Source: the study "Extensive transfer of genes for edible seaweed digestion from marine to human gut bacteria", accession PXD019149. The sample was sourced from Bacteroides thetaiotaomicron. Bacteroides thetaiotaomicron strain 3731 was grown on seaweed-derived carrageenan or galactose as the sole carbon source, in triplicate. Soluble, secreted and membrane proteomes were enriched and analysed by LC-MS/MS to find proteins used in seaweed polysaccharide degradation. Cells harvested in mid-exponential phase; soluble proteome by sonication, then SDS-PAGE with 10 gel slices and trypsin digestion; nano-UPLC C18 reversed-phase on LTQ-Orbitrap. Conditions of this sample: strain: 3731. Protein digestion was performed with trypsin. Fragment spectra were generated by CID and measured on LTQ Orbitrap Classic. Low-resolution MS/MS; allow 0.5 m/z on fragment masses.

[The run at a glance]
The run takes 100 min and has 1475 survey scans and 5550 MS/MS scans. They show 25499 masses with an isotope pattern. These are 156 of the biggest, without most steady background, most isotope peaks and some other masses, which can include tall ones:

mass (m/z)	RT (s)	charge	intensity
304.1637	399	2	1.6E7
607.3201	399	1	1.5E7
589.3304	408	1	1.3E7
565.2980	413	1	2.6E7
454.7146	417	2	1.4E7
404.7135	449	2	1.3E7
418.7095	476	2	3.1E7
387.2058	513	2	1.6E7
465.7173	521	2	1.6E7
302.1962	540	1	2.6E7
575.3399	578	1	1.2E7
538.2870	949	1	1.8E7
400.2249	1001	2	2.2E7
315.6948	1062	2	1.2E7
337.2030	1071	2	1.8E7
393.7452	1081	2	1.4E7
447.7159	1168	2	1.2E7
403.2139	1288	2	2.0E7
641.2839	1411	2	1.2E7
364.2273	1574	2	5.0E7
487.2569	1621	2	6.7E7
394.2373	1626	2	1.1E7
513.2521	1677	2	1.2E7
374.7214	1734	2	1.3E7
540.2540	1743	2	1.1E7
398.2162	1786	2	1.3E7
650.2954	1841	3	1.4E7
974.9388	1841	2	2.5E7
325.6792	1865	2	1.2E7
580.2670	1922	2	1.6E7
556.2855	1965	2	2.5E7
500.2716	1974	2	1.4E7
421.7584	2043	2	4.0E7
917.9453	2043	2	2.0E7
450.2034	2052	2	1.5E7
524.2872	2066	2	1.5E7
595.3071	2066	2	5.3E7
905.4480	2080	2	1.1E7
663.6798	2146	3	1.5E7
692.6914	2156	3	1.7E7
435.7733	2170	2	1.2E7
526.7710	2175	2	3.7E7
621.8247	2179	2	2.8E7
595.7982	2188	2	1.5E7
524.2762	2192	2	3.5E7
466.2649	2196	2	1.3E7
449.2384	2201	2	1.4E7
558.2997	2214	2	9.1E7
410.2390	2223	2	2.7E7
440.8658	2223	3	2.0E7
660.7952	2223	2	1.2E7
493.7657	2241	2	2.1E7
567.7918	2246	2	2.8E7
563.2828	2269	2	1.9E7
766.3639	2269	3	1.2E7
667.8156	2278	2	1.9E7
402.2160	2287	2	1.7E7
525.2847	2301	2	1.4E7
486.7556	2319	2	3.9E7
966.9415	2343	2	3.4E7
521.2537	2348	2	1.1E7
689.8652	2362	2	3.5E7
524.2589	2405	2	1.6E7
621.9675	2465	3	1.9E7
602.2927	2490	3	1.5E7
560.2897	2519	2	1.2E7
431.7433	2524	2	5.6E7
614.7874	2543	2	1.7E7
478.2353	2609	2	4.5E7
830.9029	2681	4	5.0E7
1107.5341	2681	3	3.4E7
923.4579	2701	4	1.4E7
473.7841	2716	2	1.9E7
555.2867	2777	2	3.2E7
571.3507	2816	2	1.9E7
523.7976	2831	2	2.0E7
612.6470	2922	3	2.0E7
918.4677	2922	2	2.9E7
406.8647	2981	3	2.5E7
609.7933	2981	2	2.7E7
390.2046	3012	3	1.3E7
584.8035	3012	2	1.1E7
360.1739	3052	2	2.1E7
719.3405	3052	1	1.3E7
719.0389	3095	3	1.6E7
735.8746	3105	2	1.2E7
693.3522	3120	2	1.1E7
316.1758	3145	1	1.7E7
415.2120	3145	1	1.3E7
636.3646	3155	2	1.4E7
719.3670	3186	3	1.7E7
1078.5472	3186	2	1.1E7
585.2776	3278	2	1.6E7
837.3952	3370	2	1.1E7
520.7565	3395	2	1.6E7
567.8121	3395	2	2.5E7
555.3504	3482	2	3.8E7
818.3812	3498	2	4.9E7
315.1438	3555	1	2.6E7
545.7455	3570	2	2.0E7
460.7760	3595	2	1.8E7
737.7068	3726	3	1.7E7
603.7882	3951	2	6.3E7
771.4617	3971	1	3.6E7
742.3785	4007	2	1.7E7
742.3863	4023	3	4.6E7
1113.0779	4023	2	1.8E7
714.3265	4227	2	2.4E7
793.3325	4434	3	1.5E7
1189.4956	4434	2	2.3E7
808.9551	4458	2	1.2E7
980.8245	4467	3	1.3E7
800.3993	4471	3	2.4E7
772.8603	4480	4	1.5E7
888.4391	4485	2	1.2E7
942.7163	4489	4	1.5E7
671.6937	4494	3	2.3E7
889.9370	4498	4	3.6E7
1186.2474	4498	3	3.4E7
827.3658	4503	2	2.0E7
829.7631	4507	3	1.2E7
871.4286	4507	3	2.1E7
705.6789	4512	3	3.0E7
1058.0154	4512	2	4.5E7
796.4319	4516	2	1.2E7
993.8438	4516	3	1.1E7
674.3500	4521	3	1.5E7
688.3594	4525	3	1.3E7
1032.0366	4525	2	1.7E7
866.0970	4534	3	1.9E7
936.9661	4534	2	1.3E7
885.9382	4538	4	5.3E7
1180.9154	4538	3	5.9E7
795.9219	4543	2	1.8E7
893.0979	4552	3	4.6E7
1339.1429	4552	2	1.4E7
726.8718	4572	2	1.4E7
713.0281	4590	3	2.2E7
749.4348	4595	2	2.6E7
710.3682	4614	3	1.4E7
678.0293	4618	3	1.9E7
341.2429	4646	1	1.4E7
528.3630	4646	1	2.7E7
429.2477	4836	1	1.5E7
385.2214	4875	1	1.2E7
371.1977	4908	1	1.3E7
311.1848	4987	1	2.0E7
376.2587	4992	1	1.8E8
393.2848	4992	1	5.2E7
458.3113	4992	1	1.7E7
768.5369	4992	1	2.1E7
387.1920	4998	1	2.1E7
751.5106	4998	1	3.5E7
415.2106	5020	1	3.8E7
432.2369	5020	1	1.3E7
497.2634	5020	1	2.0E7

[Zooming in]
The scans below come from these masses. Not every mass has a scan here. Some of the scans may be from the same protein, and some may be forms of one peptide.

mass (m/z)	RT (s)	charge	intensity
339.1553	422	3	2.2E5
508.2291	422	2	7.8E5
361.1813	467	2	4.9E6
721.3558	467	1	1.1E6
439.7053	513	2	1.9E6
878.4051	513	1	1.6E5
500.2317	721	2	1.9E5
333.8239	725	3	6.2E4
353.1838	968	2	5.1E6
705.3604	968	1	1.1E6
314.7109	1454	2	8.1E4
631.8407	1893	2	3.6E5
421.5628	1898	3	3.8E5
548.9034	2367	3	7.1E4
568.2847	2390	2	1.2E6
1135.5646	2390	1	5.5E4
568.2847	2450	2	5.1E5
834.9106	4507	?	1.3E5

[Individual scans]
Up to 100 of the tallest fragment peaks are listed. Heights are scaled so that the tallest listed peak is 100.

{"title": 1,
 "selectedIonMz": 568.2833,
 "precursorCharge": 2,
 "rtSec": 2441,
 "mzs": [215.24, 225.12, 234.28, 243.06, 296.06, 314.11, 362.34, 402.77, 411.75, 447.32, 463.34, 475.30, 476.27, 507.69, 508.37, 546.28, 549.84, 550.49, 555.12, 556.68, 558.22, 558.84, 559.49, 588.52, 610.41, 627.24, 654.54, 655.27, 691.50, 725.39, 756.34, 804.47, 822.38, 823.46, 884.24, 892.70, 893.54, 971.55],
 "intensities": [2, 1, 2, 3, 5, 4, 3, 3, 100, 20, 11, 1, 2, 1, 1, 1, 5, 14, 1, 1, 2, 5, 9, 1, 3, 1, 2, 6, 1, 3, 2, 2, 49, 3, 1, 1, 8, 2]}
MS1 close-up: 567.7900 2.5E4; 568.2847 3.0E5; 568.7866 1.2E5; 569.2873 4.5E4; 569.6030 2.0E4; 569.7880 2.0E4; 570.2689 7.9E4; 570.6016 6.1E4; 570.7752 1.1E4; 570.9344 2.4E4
Candidate: ELAPN(deam)FTQSK
Match probability: 99%
Not ruled out: none found
From: Small ribosomal subunit protein uS3 (rpsC, Q8A482)
Interpreted peaks:
y2 234.28
b2 243.06
b3-H2O 296.06
b3 314.11
y3 362.34
y7-H2O^2 402.77
y7^2 411.75
y8^2 447.32
y4 463.34
precursor-H2O^2 559.49
y5 610.41
b6-H2O 655.27
y6 725.39
b7-H2O 756.34
y7-H2O 804.47
y7 822.38
y7 iso1 823.46
y8 893.54

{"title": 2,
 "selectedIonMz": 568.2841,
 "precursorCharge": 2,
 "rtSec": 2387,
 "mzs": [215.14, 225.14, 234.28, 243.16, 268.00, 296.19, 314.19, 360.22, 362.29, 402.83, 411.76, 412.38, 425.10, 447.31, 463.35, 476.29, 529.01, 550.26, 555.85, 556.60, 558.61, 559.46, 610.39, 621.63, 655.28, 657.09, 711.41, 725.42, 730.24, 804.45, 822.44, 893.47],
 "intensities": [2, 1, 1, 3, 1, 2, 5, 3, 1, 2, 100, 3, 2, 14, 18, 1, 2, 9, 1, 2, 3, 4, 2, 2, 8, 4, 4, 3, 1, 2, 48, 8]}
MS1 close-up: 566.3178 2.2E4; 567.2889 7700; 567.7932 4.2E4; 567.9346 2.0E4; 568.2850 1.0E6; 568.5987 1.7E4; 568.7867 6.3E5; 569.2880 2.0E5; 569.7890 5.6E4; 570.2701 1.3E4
Same precursor as scan 1. Recurring here: scan 1's b2, b3, y4, y6, y7, y7^2, y8 and y8^2.
Candidate: ELAPN(deam)FTQSK
Match probability: 98%
Not ruled out: none found
From: Small ribosomal subunit protein uS3 (rpsC, Q8A482)
Interpreted peaks:
a2 215.14
b2-H2O 225.14
b2 243.16
b3-H2O 296.19
b3 314.19
y7-H2O^2 402.83
y7^2 411.76
y8^2 447.31
y4 463.35
precursor-H2O^2 559.46
b6-H2O 655.28
y6 725.42
y7-H2O 804.45
y7 822.44
y8 893.47

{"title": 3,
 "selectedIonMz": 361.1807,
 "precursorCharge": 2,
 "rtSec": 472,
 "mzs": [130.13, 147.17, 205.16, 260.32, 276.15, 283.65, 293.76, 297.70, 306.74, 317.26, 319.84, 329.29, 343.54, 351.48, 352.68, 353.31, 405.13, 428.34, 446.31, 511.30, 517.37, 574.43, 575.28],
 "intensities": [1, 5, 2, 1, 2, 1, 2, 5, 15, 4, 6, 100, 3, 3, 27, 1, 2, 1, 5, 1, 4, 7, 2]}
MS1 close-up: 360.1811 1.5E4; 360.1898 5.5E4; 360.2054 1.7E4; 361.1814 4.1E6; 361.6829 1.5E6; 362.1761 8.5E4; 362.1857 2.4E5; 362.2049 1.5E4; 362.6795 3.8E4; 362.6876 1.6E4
Candidate: M(ox)GAEGIK
Match probability: 99%
Not ruled out: none found
From: Small ribosomal subunit protein uS3 (rpsC, Q8A482)
Interpreted peaks:
y1 147.17
b2 205.16
b3 276.15
y3 317.26
y4-H2O 428.34
y4 446.31
y5 517.37
y6 574.43
b6 575.28

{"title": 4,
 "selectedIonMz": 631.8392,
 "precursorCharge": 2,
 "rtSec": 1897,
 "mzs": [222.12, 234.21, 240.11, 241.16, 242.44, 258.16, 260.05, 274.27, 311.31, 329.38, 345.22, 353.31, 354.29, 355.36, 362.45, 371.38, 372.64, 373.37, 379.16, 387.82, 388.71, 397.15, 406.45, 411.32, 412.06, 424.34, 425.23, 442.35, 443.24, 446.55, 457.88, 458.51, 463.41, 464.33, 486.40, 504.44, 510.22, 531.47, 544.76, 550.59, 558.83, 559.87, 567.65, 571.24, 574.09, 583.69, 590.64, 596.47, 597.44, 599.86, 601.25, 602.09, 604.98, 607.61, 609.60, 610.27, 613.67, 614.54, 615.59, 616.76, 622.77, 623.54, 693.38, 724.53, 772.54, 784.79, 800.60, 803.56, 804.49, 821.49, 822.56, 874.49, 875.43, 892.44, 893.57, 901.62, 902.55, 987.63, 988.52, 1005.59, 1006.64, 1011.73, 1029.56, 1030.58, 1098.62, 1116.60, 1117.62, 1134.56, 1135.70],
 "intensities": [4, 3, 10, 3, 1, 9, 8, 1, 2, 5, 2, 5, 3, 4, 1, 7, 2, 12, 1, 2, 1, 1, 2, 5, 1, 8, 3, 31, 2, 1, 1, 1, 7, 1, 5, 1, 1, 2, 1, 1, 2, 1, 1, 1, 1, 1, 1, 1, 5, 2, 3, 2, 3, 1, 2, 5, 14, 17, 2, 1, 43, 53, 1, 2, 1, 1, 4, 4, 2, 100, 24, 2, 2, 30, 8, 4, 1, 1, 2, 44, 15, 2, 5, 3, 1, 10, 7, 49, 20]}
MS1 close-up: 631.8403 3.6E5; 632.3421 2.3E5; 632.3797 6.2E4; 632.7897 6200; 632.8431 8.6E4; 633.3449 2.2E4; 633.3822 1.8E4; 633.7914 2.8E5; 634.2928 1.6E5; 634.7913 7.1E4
Against scan 1, this peptide measures about 127.11 Da heavier. Recurring here: that scan's y2, y4, y5 and y7^2.
Candidate: KELAPNFTQSK
Match probability: 99%
Not ruled out: none found
From: Small ribosomal subunit protein uS3 (rpsC, Q8A482)
Interpreted peaks:
y2 234.21
b2-H2O 240.11
b2 258.16
y3-NH3 345.22
b3-H2O 353.31
b3 371.38
y7^2 411.32
b4-H2O 424.34
b4 442.35
b4 iso1 443.24
y4 463.41
y4 iso1 464.33
y5 610.27
precursor-H2O^2 622.77
y6 724.53
b7 800.60
y7-H2O 803.56
y7 821.49
y7 iso1 822.56
y8-H2O 874.49
y8 892.44
y8 iso1 893.57
b8 901.62
b8 iso1 902.55
y9 1005.59
y9 iso1 1006.64
b9 1029.56
b9 iso1 1030.58
b10 1116.60
y10 1134.56
y10 iso1 1135.70

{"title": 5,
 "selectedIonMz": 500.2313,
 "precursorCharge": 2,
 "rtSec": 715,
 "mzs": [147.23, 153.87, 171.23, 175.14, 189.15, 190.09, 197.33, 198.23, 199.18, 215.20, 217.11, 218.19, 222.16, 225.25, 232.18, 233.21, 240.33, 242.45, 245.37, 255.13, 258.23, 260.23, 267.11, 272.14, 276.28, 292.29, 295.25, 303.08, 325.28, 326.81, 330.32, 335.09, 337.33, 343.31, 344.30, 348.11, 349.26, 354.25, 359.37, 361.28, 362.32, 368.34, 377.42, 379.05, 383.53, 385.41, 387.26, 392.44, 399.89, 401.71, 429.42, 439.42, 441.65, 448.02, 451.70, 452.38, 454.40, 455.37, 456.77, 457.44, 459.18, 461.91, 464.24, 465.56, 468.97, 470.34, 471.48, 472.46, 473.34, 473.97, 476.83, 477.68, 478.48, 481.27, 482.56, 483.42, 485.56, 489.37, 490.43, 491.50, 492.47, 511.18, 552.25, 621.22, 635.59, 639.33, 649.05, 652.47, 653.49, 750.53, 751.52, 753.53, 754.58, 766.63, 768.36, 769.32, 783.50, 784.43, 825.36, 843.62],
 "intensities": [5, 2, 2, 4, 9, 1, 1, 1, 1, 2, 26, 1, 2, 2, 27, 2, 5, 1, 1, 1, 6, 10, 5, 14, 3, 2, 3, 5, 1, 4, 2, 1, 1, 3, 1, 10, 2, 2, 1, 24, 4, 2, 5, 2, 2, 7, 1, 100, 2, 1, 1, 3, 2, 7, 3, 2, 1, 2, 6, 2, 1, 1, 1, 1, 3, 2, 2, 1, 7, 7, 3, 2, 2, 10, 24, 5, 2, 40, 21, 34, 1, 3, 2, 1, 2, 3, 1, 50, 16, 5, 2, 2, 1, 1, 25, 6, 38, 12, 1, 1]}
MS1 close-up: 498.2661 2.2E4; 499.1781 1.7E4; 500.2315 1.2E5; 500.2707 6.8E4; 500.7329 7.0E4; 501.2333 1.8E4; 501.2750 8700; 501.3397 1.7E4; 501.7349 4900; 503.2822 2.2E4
Candidate: SEMYKEGR
Match probability: 99%
Not ruled out: none found
From: Small ribosomal subunit protein uS3 (rpsC, Q8A482)
Interpreted peaks:
y1 175.14
a2 189.15
b2 217.11
y2 232.18
y5^2 326.81
y3-H2O 343.31
b3 348.11
y3 361.28
y3 iso1 362.32
y6^2 392.44
y7^2 456.77
y4 489.37
precursor-H2O^2 491.50
b4 511.18
b5 639.33
y5 652.47
y5 iso1 653.49
b6 768.36
b6 iso1 769.32
y6 783.50
y6 iso1 784.43

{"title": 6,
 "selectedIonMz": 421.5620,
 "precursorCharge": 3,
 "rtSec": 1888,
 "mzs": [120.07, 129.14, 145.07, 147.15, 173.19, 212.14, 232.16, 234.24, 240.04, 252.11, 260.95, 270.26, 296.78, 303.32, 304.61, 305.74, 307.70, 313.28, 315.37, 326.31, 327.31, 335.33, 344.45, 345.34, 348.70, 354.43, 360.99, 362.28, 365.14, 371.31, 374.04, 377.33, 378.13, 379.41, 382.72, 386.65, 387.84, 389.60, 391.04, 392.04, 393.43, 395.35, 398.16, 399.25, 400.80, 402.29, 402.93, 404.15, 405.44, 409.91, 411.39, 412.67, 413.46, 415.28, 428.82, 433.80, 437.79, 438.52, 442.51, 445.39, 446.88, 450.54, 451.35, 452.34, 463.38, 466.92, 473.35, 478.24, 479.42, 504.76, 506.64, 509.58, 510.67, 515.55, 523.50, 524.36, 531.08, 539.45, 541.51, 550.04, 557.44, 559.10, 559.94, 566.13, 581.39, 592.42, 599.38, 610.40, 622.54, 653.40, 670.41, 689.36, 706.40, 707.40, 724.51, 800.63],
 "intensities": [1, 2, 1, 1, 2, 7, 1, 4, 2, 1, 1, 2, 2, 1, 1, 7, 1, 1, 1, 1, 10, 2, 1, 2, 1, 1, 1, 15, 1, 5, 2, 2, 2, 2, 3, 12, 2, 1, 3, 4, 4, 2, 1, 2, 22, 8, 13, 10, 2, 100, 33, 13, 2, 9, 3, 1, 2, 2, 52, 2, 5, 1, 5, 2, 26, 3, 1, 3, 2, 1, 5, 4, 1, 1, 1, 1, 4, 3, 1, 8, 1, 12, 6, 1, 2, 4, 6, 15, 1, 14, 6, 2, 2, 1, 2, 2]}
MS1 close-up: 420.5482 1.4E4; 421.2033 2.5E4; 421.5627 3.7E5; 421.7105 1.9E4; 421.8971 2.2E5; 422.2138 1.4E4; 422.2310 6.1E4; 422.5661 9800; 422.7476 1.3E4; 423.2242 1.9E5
The same neutral mass as scan 4, at another charge and at about the same time. Recurring here: that scan's b3, b7, y2, y4, y5 and y7^2.
Candidate: KELAPNFTQSK
Match probability: 99%
Not ruled out: none found
From: Small ribosomal subunit protein uS3 (rpsC, Q8A482)
Interpreted peaks:
y2 234.24
y5^2 305.74
b6^2 327.31
y3 362.28
b3 371.31
b7^2 400.80
y7-H2O^2 402.29
y7^2 411.39
b8-H2O^2 or b4 442.51
y8^2 446.88
b8^2 451.35
y4 463.38
b5 539.45
b10^2 or y10-H2O^2 559.10
y5-H2O 592.42
y5 610.40
b6 653.40
b7 800.63

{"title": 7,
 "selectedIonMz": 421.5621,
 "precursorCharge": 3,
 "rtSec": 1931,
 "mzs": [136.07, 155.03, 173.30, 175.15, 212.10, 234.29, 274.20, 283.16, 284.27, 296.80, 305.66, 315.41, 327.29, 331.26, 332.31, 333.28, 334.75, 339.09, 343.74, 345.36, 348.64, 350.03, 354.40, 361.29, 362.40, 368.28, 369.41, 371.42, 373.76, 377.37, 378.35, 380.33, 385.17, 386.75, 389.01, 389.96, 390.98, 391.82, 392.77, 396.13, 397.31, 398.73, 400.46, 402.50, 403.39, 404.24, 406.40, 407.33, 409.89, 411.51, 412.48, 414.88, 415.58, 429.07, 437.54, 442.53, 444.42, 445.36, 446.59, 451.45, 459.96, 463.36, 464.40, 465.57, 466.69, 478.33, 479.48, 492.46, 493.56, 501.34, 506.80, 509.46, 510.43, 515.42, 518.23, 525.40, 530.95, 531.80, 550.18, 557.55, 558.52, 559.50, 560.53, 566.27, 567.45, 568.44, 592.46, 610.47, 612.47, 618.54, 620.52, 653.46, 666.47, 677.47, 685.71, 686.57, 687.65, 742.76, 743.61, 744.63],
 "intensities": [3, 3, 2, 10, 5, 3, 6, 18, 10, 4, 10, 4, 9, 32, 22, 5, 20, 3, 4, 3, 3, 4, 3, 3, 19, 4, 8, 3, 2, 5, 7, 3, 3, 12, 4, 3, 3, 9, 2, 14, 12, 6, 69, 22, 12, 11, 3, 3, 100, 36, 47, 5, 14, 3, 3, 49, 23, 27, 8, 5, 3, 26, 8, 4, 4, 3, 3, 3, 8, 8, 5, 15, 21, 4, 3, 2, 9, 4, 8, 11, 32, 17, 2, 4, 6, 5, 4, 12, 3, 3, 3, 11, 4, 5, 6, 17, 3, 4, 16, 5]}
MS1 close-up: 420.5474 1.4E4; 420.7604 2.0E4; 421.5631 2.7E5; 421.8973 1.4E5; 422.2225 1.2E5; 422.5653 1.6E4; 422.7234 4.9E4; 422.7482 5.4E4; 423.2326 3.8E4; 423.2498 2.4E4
The same precursor as scan 6. Recurring here: scan 6's b6, b6^2, y2, y3, y4, y5, y5^2 and y7^2.
Candidate: KELAPNFTQSK
Match probability: 99%
Not ruled out: none found
From: Small ribosomal subunit protein uS3 (rpsC, Q8A482)
Interpreted peaks:
y2 234.29
y5^2 305.66
b6^2 327.29
y3 362.40
b3 371.42
y7^2 411.51
b4 or b8-H2O^2 442.53
y4-H2O 445.36
y4 463.36
y4 iso1 464.40
y5 610.47
b6 653.46

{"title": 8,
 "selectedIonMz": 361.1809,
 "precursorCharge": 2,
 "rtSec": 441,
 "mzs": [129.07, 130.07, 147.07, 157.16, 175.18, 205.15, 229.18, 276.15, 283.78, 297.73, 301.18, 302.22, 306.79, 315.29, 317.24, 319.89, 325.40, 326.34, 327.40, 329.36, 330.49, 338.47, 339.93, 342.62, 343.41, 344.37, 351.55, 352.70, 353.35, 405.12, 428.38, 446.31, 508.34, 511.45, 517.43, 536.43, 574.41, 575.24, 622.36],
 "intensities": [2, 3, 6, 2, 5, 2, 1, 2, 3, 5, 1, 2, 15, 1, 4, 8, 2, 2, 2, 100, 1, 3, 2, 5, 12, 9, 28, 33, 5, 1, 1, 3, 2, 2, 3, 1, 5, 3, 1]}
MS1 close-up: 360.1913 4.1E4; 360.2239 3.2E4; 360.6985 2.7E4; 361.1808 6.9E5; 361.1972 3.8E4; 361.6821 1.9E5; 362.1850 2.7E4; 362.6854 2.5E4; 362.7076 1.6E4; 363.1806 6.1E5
The same precursor as scan 3. Recurring here: that scan's b3, b6, y1, y3, y4, y5 and y6.
Candidate: M(ox)GAEGIK
Match probability: 99%
Not ruled out: none found
From: Small ribosomal subunit protein uS3 (rpsC, Q8A482)
Interpreted peaks:
y1-NH3 130.07
y1 147.07
b3 276.15
y3 317.24
y4 446.31
y5 517.43
y6 574.41
b6 575.24

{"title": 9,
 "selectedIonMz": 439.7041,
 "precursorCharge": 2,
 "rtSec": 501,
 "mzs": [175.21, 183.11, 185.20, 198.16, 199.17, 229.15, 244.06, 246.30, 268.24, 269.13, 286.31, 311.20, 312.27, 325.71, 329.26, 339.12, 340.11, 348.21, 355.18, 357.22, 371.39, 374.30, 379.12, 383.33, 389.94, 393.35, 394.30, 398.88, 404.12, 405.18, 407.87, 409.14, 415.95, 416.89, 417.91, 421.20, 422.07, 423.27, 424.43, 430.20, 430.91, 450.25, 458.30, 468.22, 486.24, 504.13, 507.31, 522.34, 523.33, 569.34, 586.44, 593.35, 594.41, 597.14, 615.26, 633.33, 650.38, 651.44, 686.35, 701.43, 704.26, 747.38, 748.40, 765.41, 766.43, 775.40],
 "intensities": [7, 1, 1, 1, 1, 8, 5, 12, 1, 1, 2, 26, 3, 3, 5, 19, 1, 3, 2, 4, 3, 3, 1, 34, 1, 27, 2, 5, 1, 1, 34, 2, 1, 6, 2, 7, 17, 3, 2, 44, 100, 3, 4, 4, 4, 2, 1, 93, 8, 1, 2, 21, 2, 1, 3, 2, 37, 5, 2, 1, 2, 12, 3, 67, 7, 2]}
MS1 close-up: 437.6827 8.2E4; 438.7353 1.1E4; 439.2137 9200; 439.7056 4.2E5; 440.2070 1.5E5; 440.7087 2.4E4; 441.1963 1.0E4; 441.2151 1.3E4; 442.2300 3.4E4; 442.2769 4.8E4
Candidate: LN(deam)GAEM(ox)AR
Match probability: 99%
Not ruled out: none found
From: Small ribosomal subunit protein uS3 (rpsC, Q8A482)
Interpreted peaks:
y1 175.21
b2 229.15
y2 246.30
b3 286.31
y6^2 325.71
a4 329.26
b4-H2O 339.12
b4 357.22
y7^2 383.33
y3 393.35
y3 iso1 394.30
precursor-H2O^2 430.91
a5 458.30
b5-H2O 468.22
b5 486.24
y4 522.34
y4 iso1 523.33
y5 593.35
y5 iso1 594.41
b6-H2O 615.26
y6 650.38
y6 iso1 651.44
b7-H2O 686.35
b7 704.26
y7-H2O 747.38
y7 765.41
y7 iso1 766.43

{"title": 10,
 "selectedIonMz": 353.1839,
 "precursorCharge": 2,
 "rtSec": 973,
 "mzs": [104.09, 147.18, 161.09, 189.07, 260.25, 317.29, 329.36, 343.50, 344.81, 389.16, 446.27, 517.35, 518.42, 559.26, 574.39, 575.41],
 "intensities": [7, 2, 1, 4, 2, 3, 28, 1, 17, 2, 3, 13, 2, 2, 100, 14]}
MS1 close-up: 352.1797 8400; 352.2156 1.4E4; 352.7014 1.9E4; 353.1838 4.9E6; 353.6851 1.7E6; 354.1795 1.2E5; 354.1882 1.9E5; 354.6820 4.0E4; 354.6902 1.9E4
Compared with scan 3, this peptide measures about 15.99 Da lighter. Shared peaks include that scan's y1, y3, y5 and y6. Shifted by that mass: that scan's b2 to 189.07, b6 to 559.26.
Candidate: MGAEGIK
Match probability: 99%
Not ruled out: none found
From: Small ribosomal subunit protein uS3 (rpsC, Q8A482)
Interpreted peaks:
y1 147.18
a2 161.09
b2 189.07
y3 317.29
b4 389.16
y5 517.35
y5 iso1 518.42
b6 559.26
y6 574.39
y6 iso1 575.41

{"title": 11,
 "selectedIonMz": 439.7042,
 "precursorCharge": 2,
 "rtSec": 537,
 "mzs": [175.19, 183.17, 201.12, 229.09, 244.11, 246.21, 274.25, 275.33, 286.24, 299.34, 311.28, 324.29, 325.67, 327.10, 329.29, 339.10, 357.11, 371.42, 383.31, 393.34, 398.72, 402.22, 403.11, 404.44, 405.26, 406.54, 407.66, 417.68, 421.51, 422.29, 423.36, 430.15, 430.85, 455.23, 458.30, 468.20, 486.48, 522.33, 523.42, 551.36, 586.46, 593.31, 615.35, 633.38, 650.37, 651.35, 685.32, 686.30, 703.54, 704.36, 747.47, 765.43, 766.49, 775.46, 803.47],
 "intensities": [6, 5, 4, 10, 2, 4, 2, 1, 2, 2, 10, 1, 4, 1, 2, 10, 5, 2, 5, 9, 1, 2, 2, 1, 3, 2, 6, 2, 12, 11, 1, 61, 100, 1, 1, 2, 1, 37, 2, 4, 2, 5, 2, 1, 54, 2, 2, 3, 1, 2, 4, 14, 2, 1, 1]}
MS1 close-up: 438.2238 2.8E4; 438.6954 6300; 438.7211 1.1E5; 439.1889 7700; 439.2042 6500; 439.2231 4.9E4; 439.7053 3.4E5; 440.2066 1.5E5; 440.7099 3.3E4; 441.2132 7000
Same precursor as scan 9. Recurring here: scan 9's y2, y3, y4, y5, y6, y6^2, y7 and y7^2.
Candidate: LN(deam)GAEM(ox)AR
Match probability: 99%
Not ruled out: none found
From: Small ribosomal subunit protein uS3 (rpsC, Q8A482)
Interpreted peaks:
y1 175.19
a2 201.12
b2 229.09
y2 246.21
y6^2 325.67
a4 329.29
b4-H2O 339.10
b4 357.11
y7^2 383.31
y3 393.34
precursor-H2O^2 430.85
y4 522.33
y4 iso1 523.42
y5 593.31
y6 650.37
y6 iso1 651.35
b7-H2O 686.30
y7-H2O 747.47
y7 765.43
y7 iso1 766.49

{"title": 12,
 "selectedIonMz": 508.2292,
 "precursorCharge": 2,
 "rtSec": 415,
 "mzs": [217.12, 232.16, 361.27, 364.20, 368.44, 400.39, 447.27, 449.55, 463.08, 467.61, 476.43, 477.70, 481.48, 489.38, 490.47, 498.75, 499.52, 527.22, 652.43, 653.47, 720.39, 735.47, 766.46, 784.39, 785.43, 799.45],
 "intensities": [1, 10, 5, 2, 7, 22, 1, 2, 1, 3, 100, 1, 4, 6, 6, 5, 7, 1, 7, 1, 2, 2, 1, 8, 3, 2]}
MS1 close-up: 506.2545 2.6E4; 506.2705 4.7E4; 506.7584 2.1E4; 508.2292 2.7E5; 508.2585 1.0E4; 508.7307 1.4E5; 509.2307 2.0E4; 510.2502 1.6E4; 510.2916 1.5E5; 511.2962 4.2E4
Against scan 5, this peptide measures about 16.00 Da heavier. Shared peaks include scan 5's b2, y2, y3, y4 and y5. Shifted by that mass, divided by the ion's charge: scan 5's b3 to 364.20, b4 to 527.22, b6 to 784.39, y6 to 799.45, y6^2 to 400.39.
Candidate: SEM(ox)YKEGR
Match probability: 99%
Not ruled out: none found
From: Small ribosomal subunit protein uS3 (rpsC, Q8A482)
Interpreted peaks:
b2 217.12
y2 232.16
y3 361.27
b3 364.20
y6^2 400.39
y4 489.38
precursor-H2O^2 499.52
b4 527.22
y5 652.43
y5 iso1 653.47
b6 784.39
b6 iso1 785.43
y6 799.45

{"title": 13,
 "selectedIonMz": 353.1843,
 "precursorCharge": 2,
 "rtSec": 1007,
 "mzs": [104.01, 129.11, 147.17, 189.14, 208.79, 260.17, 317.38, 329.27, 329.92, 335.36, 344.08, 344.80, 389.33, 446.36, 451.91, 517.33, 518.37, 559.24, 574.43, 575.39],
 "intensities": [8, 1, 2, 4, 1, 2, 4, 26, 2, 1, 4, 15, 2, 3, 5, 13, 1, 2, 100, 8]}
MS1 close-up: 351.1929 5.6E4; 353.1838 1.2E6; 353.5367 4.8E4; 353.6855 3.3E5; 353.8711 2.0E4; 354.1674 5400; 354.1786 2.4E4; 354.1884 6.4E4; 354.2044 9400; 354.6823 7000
Same precursor as scan 10. Recurring here: that scan's b2, y1, y3, y5 and y6.
Candidate: MGAEGIK
Match probability: 99%
Not ruled out: none found
From: Small ribosomal subunit protein uS3 (rpsC, Q8A482)
Interpreted peaks:
y1 147.17
b2 189.14
y3 317.38
y5 517.33
y5 iso1 518.37
y6 574.43
y6 iso1 575.39

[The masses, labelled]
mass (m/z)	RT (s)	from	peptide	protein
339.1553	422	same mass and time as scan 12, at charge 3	SEM(ox)YKEGR	rpsC
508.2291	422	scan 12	SEM(ox)YKEGR	rpsC
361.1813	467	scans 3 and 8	M(ox)GAEGIK	rpsC
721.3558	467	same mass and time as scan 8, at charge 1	M(ox)GAEGIK	rpsC
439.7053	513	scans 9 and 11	LN(deam)GAEM(ox)AR	rpsC
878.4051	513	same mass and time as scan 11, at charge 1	LN(deam)GAEM(ox)AR	rpsC
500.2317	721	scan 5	SEMYKEGR	rpsC
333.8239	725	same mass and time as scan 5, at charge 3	SEMYKEGR	rpsC
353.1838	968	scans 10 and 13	MGAEGIK	rpsC
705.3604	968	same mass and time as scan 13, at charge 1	MGAEGIK	rpsC
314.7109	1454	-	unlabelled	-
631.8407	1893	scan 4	KELAPNFTQSK	rpsC
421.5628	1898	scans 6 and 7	KELAPNFTQSK	rpsC
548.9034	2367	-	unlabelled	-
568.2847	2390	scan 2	ELAPN(deam)FTQSK	rpsC
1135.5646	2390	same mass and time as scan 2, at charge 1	ELAPN(deam)FTQSK	rpsC
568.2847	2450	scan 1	ELAPN(deam)FTQSK	rpsC
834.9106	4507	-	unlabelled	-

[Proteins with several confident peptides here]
- Scans 1, 2, 3, 4, 5, 6, 7, 8, 9, 10, 11, 12 and 13: 5 peptides of Small ribosomal subunit protein uS3 (rpsC, Q8A482). These scans cover residues 143-149, 156-171 and 210-220 of its 243 residues.